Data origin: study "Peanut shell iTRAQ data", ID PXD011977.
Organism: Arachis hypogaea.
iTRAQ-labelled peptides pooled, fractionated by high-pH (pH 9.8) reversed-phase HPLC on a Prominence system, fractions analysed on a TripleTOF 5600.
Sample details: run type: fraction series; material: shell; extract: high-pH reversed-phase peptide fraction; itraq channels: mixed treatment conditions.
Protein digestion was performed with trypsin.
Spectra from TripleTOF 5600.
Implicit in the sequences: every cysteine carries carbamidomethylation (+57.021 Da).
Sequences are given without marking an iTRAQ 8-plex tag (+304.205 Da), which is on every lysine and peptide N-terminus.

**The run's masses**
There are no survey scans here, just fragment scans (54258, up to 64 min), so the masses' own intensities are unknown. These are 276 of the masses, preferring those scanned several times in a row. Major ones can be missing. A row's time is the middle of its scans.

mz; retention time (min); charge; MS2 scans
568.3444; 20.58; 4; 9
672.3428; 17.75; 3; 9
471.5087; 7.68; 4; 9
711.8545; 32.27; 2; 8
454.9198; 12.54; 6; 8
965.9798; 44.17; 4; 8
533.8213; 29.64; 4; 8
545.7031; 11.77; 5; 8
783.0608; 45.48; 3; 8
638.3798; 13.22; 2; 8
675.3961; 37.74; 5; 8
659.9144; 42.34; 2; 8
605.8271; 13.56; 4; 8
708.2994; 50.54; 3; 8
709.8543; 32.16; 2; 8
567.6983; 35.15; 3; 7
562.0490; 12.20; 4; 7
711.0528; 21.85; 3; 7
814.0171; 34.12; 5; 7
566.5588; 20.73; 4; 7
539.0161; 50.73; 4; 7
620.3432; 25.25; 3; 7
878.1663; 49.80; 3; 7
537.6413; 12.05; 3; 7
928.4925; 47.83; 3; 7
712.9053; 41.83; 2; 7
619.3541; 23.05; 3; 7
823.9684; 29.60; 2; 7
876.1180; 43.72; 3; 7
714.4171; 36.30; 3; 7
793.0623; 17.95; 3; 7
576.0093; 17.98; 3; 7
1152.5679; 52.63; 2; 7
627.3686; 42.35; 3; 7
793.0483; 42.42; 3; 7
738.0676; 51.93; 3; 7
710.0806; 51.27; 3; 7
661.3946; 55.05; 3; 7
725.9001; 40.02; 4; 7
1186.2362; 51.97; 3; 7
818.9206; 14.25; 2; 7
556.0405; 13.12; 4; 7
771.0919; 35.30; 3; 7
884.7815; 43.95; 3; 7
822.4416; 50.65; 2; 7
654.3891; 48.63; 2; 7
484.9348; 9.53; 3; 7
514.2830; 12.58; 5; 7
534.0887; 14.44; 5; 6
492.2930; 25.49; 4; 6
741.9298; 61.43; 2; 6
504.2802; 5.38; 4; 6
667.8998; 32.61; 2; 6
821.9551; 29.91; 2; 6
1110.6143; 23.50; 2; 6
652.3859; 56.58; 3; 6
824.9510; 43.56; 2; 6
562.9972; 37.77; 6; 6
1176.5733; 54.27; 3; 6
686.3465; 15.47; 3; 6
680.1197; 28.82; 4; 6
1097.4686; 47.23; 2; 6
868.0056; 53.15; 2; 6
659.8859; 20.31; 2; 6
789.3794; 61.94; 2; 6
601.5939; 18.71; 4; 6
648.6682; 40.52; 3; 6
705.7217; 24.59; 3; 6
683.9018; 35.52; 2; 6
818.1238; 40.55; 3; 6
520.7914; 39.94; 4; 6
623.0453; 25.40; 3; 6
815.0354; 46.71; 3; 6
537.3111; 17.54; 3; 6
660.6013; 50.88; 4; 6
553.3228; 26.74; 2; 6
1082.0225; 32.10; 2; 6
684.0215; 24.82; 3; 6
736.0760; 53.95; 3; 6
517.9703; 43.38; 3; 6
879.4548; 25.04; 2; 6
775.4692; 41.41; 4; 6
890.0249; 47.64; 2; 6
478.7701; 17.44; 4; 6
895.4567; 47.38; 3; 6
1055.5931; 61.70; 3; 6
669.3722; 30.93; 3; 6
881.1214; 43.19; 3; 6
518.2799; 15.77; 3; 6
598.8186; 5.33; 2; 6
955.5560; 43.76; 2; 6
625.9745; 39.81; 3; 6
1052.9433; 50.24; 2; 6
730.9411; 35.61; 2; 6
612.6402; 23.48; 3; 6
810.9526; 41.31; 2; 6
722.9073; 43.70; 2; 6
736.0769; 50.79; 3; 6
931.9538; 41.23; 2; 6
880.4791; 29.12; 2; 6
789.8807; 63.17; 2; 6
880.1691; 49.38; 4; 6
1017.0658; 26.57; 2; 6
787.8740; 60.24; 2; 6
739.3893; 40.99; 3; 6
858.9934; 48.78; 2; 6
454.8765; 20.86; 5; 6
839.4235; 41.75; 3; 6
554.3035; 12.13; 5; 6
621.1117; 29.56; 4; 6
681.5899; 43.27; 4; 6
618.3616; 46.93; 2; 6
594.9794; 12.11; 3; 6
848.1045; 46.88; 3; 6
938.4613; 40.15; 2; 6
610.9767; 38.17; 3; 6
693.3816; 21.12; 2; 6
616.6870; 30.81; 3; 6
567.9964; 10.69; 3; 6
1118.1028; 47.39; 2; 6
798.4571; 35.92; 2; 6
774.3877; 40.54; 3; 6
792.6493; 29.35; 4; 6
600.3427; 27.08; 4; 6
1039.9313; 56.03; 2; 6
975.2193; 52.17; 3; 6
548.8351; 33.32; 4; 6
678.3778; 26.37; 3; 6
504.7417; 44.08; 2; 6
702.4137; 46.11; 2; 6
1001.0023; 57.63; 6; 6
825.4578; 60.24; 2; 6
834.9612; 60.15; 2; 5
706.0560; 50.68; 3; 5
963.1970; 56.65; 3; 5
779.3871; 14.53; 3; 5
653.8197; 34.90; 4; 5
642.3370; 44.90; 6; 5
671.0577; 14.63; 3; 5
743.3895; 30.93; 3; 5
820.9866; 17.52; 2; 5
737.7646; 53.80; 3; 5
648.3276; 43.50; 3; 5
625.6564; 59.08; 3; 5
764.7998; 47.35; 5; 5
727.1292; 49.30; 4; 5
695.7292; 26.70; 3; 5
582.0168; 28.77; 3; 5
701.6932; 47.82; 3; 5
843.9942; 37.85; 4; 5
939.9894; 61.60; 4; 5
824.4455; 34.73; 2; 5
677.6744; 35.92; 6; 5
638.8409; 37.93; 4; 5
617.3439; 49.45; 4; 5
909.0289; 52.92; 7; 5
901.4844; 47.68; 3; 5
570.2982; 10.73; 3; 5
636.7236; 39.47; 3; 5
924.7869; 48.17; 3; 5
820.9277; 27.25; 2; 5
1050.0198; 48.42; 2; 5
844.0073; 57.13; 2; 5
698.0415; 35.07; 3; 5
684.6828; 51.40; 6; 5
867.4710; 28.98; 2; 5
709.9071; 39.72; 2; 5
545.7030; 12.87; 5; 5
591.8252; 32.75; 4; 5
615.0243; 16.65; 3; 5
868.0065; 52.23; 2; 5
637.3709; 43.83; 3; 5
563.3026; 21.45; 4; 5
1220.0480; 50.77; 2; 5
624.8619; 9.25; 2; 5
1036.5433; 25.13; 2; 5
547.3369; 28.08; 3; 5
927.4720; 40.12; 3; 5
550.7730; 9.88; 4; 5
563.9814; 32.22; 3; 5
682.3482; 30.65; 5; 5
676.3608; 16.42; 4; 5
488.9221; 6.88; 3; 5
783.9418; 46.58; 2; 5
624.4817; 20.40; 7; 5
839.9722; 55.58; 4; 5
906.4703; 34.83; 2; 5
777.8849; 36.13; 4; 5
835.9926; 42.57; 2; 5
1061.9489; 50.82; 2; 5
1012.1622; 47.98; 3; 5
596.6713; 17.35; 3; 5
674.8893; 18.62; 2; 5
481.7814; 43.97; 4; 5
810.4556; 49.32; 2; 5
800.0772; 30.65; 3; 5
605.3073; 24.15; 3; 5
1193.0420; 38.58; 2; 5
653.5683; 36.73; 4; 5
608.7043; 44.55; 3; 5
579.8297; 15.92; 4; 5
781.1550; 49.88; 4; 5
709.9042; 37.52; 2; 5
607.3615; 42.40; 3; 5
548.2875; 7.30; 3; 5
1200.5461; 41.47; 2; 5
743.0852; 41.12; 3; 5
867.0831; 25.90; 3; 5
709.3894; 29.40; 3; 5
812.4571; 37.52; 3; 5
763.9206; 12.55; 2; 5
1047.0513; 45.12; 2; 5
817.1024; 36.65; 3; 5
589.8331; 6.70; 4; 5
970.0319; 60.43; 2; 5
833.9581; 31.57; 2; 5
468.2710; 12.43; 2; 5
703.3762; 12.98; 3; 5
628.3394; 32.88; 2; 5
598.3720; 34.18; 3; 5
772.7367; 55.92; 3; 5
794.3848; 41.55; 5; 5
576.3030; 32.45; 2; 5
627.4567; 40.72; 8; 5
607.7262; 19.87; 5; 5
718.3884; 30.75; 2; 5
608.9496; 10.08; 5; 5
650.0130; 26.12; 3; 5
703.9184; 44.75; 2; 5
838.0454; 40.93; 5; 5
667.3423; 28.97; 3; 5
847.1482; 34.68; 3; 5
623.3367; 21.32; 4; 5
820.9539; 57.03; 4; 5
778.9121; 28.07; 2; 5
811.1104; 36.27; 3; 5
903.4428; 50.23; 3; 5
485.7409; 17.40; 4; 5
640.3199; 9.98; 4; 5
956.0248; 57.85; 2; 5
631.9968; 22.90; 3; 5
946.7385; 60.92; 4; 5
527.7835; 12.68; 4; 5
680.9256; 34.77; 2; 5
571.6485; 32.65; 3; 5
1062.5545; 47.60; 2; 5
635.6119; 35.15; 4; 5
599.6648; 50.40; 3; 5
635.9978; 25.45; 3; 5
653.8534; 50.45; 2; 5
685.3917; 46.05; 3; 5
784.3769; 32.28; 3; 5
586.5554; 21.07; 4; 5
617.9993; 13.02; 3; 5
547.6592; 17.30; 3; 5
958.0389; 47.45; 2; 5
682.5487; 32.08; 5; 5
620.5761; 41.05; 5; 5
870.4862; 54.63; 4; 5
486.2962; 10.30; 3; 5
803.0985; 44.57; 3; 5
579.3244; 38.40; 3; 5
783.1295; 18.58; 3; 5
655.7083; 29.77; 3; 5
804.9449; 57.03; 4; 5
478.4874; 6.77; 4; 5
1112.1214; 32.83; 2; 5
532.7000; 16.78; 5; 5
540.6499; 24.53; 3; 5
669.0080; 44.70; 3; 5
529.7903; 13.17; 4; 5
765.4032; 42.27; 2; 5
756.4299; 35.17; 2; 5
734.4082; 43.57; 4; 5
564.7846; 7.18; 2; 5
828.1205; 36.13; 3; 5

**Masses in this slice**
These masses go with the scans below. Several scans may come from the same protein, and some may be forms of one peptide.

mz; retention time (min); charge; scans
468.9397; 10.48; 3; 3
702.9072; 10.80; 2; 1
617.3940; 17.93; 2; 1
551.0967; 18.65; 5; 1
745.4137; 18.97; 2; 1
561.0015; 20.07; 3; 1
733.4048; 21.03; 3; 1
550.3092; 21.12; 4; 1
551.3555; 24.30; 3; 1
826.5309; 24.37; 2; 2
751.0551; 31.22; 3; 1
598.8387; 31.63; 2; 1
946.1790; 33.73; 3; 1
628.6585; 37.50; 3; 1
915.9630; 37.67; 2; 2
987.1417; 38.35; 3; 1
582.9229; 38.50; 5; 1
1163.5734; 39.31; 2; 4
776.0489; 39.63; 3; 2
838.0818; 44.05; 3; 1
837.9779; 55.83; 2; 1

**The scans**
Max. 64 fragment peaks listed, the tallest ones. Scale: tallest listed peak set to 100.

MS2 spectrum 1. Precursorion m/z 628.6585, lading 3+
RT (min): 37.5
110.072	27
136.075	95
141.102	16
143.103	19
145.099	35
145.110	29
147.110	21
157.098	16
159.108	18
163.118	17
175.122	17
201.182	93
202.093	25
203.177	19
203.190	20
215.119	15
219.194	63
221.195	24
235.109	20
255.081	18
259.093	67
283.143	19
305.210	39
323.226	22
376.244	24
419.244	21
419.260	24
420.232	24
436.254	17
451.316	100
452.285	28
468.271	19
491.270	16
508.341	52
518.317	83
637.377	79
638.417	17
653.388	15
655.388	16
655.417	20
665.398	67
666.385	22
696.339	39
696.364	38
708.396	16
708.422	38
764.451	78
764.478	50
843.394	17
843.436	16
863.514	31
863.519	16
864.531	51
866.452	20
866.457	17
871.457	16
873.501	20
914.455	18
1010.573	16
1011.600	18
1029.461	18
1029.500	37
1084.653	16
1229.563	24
Assignments: y5-H2O++ (419.244); y1 (451.316); b1 (452.285); y2 (508.341); y3 (655.417); b3 (696.339); b5 (914.455); b6 (1029.500); b8 (1229.563)
Proposed peptides:
1) FEDFADAEFGK: 0.99
From: SAM-dependent MTase RsmB/NOP-type domain-containing protein (Ahy_A03g010620, A0A445DMY2)

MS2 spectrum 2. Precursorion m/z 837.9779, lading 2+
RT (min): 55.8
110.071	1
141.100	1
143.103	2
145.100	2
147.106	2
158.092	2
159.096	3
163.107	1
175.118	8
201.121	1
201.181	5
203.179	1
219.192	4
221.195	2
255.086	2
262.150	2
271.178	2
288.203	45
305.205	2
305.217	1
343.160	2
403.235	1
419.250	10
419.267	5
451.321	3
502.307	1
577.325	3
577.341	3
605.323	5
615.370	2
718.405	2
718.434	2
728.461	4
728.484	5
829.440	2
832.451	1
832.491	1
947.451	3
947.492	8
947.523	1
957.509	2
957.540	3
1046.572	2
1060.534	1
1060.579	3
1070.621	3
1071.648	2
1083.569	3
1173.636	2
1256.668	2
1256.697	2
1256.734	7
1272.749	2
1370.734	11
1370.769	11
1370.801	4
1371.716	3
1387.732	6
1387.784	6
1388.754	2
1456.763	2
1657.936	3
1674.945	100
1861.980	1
Assignments: y1-NH3 (158.092); y1 (175.118); y2-NH3 (271.178); y2 (288.203); int LND (343.160); y3 (403.235); b1 (419.250); y4 (502.307); a2 (577.341); b2 (605.323); y5 (615.370); b3 (718.405); y6 (728.461); b4 (832.451); b5 (947.492); y8 (957.540); b6 (1060.579); y9 (1070.621); b7 (1173.636); y10 (1256.697); b8 (1272.749); b9-NH3 (1370.734); b9 (1387.732); prec (1674.945)
Proposed peptides:
1) NWLNDIIVDLR: 0.99
From: Delta-1-pyrroline-5-carboxylate synthase (Ahy_A03g011406, A0A445DQM8)

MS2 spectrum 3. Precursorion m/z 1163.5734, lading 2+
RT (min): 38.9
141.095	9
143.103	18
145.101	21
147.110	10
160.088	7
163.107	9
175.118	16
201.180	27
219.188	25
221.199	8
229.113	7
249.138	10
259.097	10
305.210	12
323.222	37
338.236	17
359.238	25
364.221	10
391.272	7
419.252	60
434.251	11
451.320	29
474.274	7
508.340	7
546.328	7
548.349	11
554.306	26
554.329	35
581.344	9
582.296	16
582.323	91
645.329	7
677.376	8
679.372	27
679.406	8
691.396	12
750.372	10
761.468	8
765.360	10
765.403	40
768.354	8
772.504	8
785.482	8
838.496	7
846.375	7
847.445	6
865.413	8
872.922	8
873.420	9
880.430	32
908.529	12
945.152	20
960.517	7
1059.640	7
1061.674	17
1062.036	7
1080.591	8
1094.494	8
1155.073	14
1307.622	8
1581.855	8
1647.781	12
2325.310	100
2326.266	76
Assignments: y1 (175.118); y3 (359.238); b1 (419.252); y4 (474.274); a2 (554.329); b2 (582.323); b3 (679.372); y7 (765.403); y16++ (872.922); y16++ isotope (873.420); y8 (880.430); y10 (1094.494); prec-NH3++ (1155.073); y15 (1647.781)
Proposed peptides:
1) NYPPPMEVVDDYGADALR: 0.99
From: isoleucine--tRNA ligase (Ahy_A05g024756, A0A445D7A9)

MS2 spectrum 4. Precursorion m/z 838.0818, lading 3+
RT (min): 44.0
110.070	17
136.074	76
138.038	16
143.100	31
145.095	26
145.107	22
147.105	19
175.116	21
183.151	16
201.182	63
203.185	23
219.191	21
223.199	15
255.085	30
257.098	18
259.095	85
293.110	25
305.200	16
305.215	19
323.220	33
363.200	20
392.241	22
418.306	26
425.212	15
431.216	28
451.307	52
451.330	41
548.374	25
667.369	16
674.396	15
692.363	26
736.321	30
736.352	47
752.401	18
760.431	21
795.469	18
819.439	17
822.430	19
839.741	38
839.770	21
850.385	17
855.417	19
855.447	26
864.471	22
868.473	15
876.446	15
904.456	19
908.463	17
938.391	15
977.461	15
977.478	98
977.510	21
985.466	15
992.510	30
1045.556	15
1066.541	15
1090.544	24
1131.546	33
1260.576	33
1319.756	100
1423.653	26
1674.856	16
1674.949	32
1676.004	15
Assignments: immonium Y (136.074); y1 (175.116); cleaved tag (305.215); y3 (363.200); b1 (392.241); y6 (692.363); y7 (855.417); y9 (1131.546); y10 (1260.576); y11 (1423.653)
Proposed peptides:
1) SGNGDLQIYEFEYTIDSTR: 0.60
2) something else: 0.40
From: PsbP C-terminal domain-containing protein (Ahy_B05g074666, A0A444YZG5), if the peptide is right

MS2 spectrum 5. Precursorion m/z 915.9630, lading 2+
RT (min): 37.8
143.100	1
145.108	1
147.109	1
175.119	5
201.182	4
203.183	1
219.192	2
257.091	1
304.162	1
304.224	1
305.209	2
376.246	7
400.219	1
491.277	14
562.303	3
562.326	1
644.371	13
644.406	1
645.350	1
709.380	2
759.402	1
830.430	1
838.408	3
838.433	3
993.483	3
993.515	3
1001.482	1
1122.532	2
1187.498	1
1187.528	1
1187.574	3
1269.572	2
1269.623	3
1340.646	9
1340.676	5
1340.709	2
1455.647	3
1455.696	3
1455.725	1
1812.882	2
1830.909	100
Assignments: y1 (175.119); y2 (304.162); b1 (376.246); y3-NH3 (400.219); b2 (491.277); b3 (562.303); y5 (644.371); b4 (709.380); y6 (759.402); y7 (830.430); b5 (838.433); y8 (993.515); b6 (1001.482); y9 (1122.532); b8 (1187.574); y10 (1269.623); y11 (1340.646); y12 (1455.696); prec (1830.909)
Proposed peptides:
1) ADAFEYADQVLER: 0.99
From: UPF0603 protein (Ahy_B09g096649, A0A444XLM2)

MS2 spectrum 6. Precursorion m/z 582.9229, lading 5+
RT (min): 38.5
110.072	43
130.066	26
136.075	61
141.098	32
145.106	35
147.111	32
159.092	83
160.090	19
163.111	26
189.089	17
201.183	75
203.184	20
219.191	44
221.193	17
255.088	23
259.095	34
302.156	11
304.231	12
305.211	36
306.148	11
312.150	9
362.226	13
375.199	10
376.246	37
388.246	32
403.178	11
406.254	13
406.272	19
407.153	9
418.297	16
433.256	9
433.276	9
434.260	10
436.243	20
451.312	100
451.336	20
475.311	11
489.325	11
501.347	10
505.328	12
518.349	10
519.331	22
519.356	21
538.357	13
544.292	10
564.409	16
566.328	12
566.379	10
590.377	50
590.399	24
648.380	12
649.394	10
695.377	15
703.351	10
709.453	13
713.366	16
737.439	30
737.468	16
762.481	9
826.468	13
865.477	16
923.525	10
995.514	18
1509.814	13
Assignments: immonium H (110.072); immonium Y (136.075); b1 (376.246); b2 (433.276); y1 (451.312); y2 (564.409); b4 (695.377); b6 (865.477); b12 (1509.814)
Proposed peptides:
1) AGFDGIEIHGAHGYLIDQFLK at M+1: 0.30
2) something else: 0.70
From: NADH:flavin oxidoreductase/NADH oxidase N-terminal domain-containing protein (Ahy_Scaffold9g108598, A0A444WMX5), if the peptide is right

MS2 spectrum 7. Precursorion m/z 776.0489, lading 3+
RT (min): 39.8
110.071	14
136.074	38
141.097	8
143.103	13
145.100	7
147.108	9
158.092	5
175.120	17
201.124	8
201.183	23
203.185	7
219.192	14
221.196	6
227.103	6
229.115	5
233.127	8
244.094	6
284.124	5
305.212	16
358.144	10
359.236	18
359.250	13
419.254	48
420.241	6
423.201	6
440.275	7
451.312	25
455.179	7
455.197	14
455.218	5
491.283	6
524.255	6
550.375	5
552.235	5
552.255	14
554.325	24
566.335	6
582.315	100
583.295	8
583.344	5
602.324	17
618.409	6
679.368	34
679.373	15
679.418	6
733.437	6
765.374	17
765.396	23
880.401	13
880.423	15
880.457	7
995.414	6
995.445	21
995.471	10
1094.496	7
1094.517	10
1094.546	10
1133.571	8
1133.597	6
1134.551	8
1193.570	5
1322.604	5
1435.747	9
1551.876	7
The same neutral mass as scan 3, at another charge. Shared peaks include scan 3's b1, b2, b3, y1, y3, y7, y8 and y10.
Assignments: immonium Y (136.074); y1-NH3 (158.092); y1 (175.120); int GAD (244.094); cleaved tag (305.212); int PME (358.144); y3 (359.236); b1 (419.254); int PPME (455.197); a2 (554.325); b2 (582.315); y6 (602.324); b3 (679.373); y7 (765.396); y8 (880.423); y9 (995.445); y10 (1094.517); b7 (1133.571); y11 (1193.570); y12 (1322.604)
Proposed peptides:
1) NYPPPMEVVDDYGADALR: 0.99
From: isoleucine--tRNA ligase (Ahy_A05g024756, A0A445D7A9)

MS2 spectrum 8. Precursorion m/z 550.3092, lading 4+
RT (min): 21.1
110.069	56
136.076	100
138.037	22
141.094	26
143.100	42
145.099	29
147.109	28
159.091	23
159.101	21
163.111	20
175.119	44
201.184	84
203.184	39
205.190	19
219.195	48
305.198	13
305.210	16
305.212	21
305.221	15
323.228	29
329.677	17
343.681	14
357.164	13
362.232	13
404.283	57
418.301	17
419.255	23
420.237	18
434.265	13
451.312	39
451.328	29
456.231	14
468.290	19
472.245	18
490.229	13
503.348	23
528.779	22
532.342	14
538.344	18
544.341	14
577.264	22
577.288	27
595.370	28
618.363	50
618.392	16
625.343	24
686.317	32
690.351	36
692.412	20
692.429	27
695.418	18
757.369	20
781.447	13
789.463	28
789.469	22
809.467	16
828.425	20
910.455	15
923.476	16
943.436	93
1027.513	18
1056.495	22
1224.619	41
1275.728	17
Assignments: immonium Y (136.076); cleaved tag (305.212); b1 (404.283); y1 (451.312); b2 (503.348); y2 (538.344); y3 (595.370); y4 (692.429); b4 (781.447); y5 (789.469)
Proposed peptides:
1) VVDYETGEVLPPGSK: 0.99
From: AMP-dependent synthetase/ligase domain-containing protein (Ahy_A04g021492, A0A445DKH9)

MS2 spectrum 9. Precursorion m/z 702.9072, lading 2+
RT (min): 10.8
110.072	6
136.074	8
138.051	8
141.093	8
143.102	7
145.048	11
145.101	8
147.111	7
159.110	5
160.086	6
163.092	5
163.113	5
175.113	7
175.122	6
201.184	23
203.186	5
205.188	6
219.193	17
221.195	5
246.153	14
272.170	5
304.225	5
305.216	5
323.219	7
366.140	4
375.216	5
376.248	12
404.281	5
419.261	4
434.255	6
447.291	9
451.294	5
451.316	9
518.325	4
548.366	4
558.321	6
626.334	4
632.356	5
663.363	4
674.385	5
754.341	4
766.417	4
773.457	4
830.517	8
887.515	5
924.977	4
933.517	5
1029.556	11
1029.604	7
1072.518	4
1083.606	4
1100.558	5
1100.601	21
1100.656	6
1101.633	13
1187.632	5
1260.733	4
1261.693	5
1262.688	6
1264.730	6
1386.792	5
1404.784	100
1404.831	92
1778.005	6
Assignments: y1 (175.122); y2 (246.153); cleaved tag (305.216); b1 (376.248); b2 (447.291); b3 (518.325); b4 (632.356); y6 (674.385); y7 (773.457); b6 (830.517); y10 (1029.556)
Proposed peptides:
1) AAANVVVTEAR: 0.90
From: Protoporphyrinogen oxidase (Ahy_B09g096138, A0A444XIS0)

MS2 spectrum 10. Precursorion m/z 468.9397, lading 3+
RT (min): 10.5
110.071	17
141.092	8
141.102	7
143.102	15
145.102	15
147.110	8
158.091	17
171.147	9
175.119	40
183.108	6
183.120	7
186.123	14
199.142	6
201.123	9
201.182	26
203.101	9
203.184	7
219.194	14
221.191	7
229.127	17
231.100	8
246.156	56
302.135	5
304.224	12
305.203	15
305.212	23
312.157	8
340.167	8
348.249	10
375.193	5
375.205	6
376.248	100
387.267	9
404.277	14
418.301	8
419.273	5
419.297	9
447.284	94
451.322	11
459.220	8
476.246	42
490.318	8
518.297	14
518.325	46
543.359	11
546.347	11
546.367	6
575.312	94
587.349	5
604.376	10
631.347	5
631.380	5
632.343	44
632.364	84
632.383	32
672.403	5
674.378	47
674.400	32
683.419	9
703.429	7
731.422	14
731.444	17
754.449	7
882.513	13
The same neutral mass as scan 9, in a different charge state and at about the same time. The peaks in common include scan 9's b1, b2, b3, b4, y1, y2 and y6.
Assignments: y1-NH3 (158.091); int VV-CO (171.147); y1 (175.119); int VV (199.142); int VT (201.123); y2-NH3 (229.127); y2 (246.156); int TEA (302.135); cleaved tag (305.212); a1 (348.249); y3 (375.193); b1 (376.248); a2 (419.297); b2 (447.284); y4-NH3 (459.220); y4 (476.246); b3 (518.325); y5 (575.312); b4 (632.364); y6 (674.378); b5 (731.444)
Proposed peptides:
1) AAANVVVTEAR: 0.99
From: Protoporphyrinogen oxidase (Ahy_B09g096138, A0A444XIS0)

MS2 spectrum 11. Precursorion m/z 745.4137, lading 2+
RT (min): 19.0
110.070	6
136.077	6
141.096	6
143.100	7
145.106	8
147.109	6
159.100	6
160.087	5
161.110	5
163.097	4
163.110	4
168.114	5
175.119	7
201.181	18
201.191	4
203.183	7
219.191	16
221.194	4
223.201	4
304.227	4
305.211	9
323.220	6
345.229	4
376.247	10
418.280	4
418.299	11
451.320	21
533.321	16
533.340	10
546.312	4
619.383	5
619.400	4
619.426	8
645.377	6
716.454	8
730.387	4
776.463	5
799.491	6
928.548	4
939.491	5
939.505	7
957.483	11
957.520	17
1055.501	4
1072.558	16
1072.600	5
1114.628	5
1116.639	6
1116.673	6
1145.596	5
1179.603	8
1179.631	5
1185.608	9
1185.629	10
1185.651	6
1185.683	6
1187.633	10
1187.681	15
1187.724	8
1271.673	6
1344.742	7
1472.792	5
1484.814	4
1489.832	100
Assignments: y1 (175.119); y3 (345.229); b1 (418.299); b2 (533.321); a3 (619.383); y6 (730.387); y8-H2O (939.505); y8 (957.520); y9-NH3 (1055.501); y9 (1072.558); b7 (1145.596); prec (1489.832)
Proposed peptides:
1) LN(+0.98)NLQQELGR: 0.98
From: NADH:flavin oxidoreductase/NADH oxidase N-terminal domain-containing protein (Ahy_Scaffold9g108598, A0A444WMX5)

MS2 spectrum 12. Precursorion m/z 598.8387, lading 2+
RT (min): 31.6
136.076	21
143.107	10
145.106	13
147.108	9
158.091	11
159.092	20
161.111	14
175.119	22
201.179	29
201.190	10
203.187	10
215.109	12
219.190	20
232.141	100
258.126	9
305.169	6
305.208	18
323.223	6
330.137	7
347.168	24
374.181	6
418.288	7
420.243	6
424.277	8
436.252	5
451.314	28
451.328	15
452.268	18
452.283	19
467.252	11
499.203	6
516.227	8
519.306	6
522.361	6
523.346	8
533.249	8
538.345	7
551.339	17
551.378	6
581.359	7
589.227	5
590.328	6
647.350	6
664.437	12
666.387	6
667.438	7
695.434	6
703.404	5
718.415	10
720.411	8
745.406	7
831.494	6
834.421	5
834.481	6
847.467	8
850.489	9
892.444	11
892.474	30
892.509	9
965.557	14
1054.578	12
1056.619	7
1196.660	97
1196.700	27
Assignments: y1-NH3 (158.091); immonium W (159.092); y1 (175.119); y2 (232.141); y3-NH3 (330.137); y3 (347.168); b1 (452.283); y4-NH3 (516.227); a2 (523.346); y4 (533.249); b2 (551.339); prec-NH3++ (590.328); b3 (664.437); y6 (745.406); b5 (965.557)
Proposed peptides:
1) FVLWN(+0.98)GR: 0.99
From: Protoporphyrinogen oxidase (Ahy_B09g096138, A0A444XIS0)

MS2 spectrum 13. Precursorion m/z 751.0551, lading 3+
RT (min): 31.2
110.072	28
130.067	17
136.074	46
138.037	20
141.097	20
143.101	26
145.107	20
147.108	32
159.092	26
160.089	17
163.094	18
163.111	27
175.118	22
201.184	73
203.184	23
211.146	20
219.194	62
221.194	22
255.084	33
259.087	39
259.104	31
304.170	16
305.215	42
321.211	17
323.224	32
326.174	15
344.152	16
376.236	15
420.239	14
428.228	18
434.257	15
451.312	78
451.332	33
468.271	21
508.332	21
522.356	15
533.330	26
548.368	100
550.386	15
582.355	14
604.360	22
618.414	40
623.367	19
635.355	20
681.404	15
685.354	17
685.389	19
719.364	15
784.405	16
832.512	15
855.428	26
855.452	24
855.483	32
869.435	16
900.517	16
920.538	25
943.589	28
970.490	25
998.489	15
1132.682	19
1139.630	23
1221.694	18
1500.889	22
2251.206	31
Assignments: -
Proposed peptides: no confident match

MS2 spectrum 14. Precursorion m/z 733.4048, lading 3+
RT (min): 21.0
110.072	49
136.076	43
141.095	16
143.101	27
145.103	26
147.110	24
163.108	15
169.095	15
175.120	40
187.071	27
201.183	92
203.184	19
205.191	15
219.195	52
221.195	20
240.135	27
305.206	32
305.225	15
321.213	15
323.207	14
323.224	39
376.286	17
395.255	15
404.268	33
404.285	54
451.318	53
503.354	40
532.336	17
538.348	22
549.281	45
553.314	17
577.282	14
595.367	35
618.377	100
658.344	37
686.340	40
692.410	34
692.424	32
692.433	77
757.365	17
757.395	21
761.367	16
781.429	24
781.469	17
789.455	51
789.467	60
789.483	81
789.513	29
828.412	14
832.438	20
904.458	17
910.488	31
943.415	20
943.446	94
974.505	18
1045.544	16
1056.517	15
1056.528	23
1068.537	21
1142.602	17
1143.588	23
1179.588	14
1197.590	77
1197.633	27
Same neutral mass as scan 8, at another charge and at about the same time. Recurring here: that scan's b1, b2, b4, y1, y2, y3, y4 and y5.
Assignments: immonium Y (136.076); a1 (376.286); b1 (404.285); y1 (451.318); b2 (503.354); y2 (538.348); y3 (595.367); b3 (618.377); y4 (692.424); b4 (781.429); y5 (789.483); b5 (910.488); b7 (1068.537); b8-H2O (1179.588); b8 (1197.590)
Proposed peptides:
1) VVDYETGEVLPPGSK: 0.99
From: AMP-dependent synthetase/ligase domain-containing protein (Ahy_A04g021492, A0A445DKH9)

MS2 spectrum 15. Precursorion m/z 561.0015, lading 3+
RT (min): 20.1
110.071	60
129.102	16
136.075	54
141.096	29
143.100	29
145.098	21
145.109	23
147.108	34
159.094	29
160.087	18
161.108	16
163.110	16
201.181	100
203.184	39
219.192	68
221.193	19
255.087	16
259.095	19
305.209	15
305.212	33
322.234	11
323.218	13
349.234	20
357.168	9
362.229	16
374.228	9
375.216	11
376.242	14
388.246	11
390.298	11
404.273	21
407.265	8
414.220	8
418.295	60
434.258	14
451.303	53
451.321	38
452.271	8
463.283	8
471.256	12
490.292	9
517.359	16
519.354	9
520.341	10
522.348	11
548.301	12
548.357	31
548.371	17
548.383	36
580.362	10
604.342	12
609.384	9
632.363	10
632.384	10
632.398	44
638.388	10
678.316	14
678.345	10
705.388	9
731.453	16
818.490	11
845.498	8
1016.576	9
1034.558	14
Assignments: cleaved tag (305.212); a1 (390.298); b1 (418.295); y1 (451.321); b2 (517.359); y2 (548.371); y9++ (632.363); b3 (632.398); b4 (731.453); b5 (818.490); y5-H2O (845.498); b7-H2O (1016.576); b7 (1034.558)
Proposed peptides:
1) LVDVSSEVPK: 0.99
From: SAM-dependent MTase RsmB/NOP-type domain-containing protein (Ahy_A03g010620, A0A445DMY2)

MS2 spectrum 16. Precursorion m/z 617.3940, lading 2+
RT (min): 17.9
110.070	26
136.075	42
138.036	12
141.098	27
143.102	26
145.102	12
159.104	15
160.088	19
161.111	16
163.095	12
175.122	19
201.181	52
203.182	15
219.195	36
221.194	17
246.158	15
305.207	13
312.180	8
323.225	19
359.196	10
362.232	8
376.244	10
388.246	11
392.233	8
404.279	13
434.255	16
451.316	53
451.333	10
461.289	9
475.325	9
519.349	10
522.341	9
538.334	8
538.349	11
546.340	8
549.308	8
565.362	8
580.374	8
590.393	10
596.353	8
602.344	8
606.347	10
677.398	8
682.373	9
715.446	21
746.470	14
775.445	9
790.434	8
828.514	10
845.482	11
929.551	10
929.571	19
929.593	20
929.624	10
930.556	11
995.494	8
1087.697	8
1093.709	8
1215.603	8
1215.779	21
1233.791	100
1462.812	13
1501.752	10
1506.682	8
Assignments: y1 (175.122); b2 (519.349); b3 (590.393); y7 (715.446); b5 (746.470); y8 (828.514); prec (1233.791)
Proposed peptides:
1) TIAVGLVTR: 0.90
From: Tr-type G domain-containing protein (Ahy_B03g061659, A0A444ZRF7)

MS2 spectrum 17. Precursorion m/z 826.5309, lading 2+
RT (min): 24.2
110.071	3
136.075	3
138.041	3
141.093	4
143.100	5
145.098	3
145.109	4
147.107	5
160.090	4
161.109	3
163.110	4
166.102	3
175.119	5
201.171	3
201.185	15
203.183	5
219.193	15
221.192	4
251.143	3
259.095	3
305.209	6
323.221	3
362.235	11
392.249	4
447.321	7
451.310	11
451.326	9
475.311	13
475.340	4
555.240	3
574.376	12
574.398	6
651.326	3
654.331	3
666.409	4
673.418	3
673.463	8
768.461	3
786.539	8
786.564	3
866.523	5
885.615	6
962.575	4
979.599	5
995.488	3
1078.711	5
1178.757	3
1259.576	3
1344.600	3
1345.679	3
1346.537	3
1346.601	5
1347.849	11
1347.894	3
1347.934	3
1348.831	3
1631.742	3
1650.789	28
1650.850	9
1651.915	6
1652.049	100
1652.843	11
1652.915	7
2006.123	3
Assignments: b1 (362.235); a2 (447.321); y1 (451.326); b2 (475.311); b3 (574.376); y3 (666.409); b4 (673.463); b5 (786.539); y5 (866.523); b6 (885.615); y6-NH3 (962.575); y6 (979.599); prec (1652.049)
Proposed peptides:
1) GIVVLVTSQK: 0.99
From: UPF0603 protein (Ahy_B09g096649, A0A444XLM2)

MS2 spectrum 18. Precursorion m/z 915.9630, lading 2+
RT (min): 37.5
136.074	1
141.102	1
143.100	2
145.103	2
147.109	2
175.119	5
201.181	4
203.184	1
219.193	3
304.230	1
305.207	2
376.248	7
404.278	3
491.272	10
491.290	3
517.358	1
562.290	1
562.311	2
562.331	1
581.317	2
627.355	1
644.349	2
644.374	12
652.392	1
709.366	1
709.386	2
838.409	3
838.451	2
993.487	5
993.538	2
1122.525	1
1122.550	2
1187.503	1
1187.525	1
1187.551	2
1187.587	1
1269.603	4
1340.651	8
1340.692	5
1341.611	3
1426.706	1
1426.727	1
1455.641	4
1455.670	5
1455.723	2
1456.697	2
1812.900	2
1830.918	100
The same precursor as scan 5 and at about the same time. Shared peaks include that scan's b4, b8, y1, y5, y9, y10, y11 and y12.
Assignments: immonium Y (136.074); y1 (175.119); b1 (376.248); b2 (491.272); b3 (562.311); y5-NH3 (627.355); y5 (644.374); b4 (709.386); b5 (838.409); y8 (993.487); y9 (1122.550); b8 (1187.551); y10 (1269.603); y11 (1340.651); y12 (1455.670); prec (1830.918)
Proposed peptides:
1) ADAFEYADQVLER: 0.99
From: UPF0603 protein (Ahy_B09g096649, A0A444XLM2)

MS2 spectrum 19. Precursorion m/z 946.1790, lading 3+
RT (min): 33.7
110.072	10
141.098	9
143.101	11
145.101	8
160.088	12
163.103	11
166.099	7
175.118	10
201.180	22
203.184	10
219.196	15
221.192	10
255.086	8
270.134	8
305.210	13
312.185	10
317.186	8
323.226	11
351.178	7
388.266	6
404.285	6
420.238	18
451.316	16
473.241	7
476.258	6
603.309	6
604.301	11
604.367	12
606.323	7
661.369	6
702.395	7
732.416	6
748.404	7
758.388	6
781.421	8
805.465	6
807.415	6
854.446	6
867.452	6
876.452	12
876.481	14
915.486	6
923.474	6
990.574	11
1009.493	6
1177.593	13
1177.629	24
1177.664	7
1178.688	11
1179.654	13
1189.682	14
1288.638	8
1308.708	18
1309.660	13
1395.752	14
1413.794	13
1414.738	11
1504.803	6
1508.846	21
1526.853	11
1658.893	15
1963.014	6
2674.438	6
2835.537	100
Assignments: immonium H (110.072); y1 (175.118); cleaved tag (305.210); b1 (420.238); int PAHAV (476.258); y5 (603.309); b3 (604.367); b5 (748.404); b6 (876.481); y17++ (923.474); y11 (1177.629); b9 (1189.682); b10-H2O (1308.708); b11-H2O (1395.752); b12-H2O (1508.846); b12 (1526.853); b16 (1963.014)
Proposed peptides:
1) DAIGSQLLSHSLMPAHAVVLGEER at M+2: 0.90
From: isoleucine--tRNA ligase (Ahy_A05g024756, A0A445D7A9)

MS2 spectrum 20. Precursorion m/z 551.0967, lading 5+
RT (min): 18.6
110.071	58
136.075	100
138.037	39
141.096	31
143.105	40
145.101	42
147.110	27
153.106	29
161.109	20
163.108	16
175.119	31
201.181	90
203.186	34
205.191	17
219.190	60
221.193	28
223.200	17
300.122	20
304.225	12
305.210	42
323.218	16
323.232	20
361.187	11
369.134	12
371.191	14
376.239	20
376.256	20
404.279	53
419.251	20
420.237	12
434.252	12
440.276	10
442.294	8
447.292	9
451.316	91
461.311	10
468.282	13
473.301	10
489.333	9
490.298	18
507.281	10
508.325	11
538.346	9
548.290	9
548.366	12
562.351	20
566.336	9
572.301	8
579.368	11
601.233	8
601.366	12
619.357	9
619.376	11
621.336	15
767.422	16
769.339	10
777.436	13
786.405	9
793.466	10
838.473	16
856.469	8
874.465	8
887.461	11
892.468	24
Assignments: cleaved tag (305.210); b1 (404.279); y1 (451.316); b2-H2O (473.301); y6++ (490.298); y2-NH3 (562.351); y2 (579.368); b3-H2O (601.366); b3 (619.376); b5 (777.436); y4 (793.466); b6-H2O (874.465); b6 (892.468)
Proposed peptides:
1) VSQASDVSNLPAPSDSVDVQK: 0.90
From: Cationic peroxidase 2 (PNC2, P22196)

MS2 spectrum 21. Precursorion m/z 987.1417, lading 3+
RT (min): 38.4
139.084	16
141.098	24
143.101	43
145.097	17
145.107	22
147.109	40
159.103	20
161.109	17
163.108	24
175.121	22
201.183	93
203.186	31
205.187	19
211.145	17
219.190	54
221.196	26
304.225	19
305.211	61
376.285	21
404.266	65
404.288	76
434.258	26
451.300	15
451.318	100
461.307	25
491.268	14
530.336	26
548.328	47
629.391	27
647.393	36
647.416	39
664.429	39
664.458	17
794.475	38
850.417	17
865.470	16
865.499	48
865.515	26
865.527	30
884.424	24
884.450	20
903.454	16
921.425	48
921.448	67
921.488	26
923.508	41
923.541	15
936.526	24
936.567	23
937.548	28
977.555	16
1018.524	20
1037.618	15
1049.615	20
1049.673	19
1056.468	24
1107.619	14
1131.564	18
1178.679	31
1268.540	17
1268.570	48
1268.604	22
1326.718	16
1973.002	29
Assignments: y1 (175.121); cleaved tag (305.211); b1 (434.258); y7 (884.424); b6-H2O (903.454); b6 (921.448); y9 (1056.468); b8 (1131.564); y11 (1268.540)
Proposed peptides:
1) EVSDADPLATSSTLPDGDFSEAFQR: 0.90
From: Uncharacterized protein (Ahy_A06g030304, A0A445CVU1)

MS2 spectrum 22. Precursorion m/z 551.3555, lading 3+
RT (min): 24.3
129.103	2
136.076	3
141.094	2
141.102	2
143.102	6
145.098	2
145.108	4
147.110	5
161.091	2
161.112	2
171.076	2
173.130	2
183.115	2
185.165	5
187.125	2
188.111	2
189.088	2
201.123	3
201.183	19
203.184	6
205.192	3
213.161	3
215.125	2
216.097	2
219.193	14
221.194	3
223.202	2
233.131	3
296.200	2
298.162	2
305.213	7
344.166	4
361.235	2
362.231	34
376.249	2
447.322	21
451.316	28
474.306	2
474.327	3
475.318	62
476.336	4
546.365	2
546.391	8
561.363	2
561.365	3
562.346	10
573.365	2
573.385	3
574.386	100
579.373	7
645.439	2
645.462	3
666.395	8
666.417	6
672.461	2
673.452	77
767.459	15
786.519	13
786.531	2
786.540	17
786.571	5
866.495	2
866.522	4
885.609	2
The same neutral mass as scan 17, at another charge and at about the same time. Recurring here: scan 17's b2, b3, b4, b5, b6, y1, y3 and y5.
Assignments: int TS-CO (161.091); int TS-H2O (171.076); int IV-CO (185.165); int TS (189.088); int VT (201.123); int IV (213.161); int SQ (216.097); cleaved tag (305.213); b1 (362.231); a2 (447.322); y1 (451.316); b2 (475.318); a3 (546.391); y2-H2O (561.365); y2-NH3 (562.346); b3 (574.386); y2 (579.373); a4 (645.462); y3 (666.417); b4 (673.452); y4 (767.459); b5 (786.540); y5 (866.522); b6 (885.609)
Proposed peptides:
1) GIVVLVTSQK: 0.99
From: UPF0603 protein (Ahy_B09g096649, A0A444XLM2)

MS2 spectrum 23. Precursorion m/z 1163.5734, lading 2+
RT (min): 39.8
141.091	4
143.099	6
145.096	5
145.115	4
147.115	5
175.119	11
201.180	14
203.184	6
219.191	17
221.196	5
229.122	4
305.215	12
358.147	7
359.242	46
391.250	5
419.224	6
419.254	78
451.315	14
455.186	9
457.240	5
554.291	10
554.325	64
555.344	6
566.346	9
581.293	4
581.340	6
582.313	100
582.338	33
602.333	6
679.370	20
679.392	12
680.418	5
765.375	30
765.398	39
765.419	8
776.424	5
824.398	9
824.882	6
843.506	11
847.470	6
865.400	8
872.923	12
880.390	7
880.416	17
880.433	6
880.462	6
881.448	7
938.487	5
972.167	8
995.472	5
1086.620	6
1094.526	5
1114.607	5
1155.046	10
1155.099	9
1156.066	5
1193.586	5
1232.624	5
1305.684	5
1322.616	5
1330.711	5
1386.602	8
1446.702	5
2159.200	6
The same precursor as scan 3. Recurring here: that scan's b1, b2, b3, y1, y3, y7, y8 and y16++.
Assignments: y1 (175.119); cleaved tag (305.215); y3 (359.242); b1 (419.254); y4-NH3 (457.240); a2 (554.325); b2 (582.313); y6 (602.333); b3 (679.370); y7 (765.398); b4 (776.424); y15++ (824.398); y16++ (872.923); y8 (880.416); y10 (1094.526); prec-NH3++ (1155.046); y11 (1193.586); b8 (1232.624); y12 (1322.616); b10 (1446.702)
Proposed peptides:
1) NYPPPMEVVDDYGADALR: 0.99
From: isoleucine--tRNA ligase (Ahy_A05g024756, A0A445D7A9)

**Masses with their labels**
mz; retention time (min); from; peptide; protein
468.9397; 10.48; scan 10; AAANVVVTEAR; Protoporphyrinogen oxidase (A0A444XIS0)
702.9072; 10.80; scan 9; AAANVVVTEAR; Protoporphyrinogen oxidase (A0A444XIS0)
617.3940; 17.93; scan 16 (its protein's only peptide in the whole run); TIAVGLVTR; Tr-type G domain-containing protein (A0A444ZRF7) (rests on one peptide)
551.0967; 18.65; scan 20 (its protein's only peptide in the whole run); VSQASDVSNLPAPSDSVDVQK; PNC2 (rests on one peptide)
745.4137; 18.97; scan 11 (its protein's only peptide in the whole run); LN(+0.98)NLQQELGR; NADH:flavin oxidoreductase/NADH oxidase N-terminal domain-containing protein (A0A444WMX5) (rests on one peptide)
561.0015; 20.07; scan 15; LVDVSSEVPK; SAM-dependent MTase RsmB/NOP-type domain-containing protein (A0A445DMY2)
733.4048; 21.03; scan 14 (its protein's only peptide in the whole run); VVDYETGEVLPPGSK; AMP-dependent synthetase/ligase domain-containing protein (A0A445DKH9) (rests on one peptide)
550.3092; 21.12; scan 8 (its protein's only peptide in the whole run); VVDYETGEVLPPGSK; AMP-dependent synthetase/ligase domain-containing protein (A0A445DKH9) (rests on one peptide)
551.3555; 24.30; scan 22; GIVVLVTSQK; UPF0603 protein (A0A444XLM2)
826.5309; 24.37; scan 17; GIVVLVTSQK; UPF0603 protein (A0A444XLM2)
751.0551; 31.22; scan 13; unknown; -
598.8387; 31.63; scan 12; FVLWN(+0.98)GR; Protoporphyrinogen oxidase (A0A444XIS0)
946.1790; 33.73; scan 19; DAIGSQLLSHSLMPAHAVVLGEER at M+2; isoleucine--tRNA ligase (A0A445D7A9)
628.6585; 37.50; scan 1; FEDFADAEFGK; SAM-dependent MTase RsmB/NOP-type domain-containing protein (A0A445DMY2)
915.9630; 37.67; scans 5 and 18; ADAFEYADQVLER; UPF0603 protein (A0A444XLM2)
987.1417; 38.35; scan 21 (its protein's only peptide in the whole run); EVSDADPLATSSTLPDGDFSEAFQR; Uncharacterized protein (A0A445CVU1) (rests on one peptide)
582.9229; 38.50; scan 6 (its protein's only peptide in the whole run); AGFDGIEIHGAHGYLIDQFLK at M+1 (only a guess); NADH:flavin oxidoreductase/NADH oxidase N-terminal domain-containing protein (A0A444WMX5), if the peptide is right (rests on one peptide)
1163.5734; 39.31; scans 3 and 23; NYPPPMEVVDDYGADALR; isoleucine--tRNA ligase (A0A445D7A9)
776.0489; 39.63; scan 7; NYPPPMEVVDDYGADALR; isoleucine--tRNA ligase (A0A445D7A9)
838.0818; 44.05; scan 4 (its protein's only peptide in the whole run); SGNGDLQIYEFEYTIDSTR (uncertain); PsbP C-terminal domain-containing protein (A0A444YZG5), if the peptide is right (rests on one peptide)
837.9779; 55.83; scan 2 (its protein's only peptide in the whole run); NWLNDIIVDLR; Delta-1-pyrroline-5-carboxylate synthase (A0A445DQM8) (rests on one peptide)

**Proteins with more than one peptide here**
- Scans 1 and 15: 2 peptides of SAM-dependent MTase RsmB/NOP-type domain-containing protein (Ahy_A03g010620, A0A445DMY2). These scans cover residues 371-380 and 725-735 of its 826 residues.
- Scans 3, 7, 19 and 23: 2 peptides of isoleucine--tRNA ligase (Ahy_A05g024756, A0A445D7A9). These scans cover residues 638-655 and 1062-1085 of its 1195 residues.
- Scans 5, 17, 18 and 22: 2 peptides of UPF0603 protein (Ahy_B09g096649, A0A444XLM2). These scans cover residues 148-160 and 172-181 of its 291 residues.
- Scans 9, 10 and 12: 2 peptides of Protoporphyrinogen oxidase (Ahy_B09g096138, A0A444XIS0). These scans cover residues 97-107 and 160-166 of its 552 residues.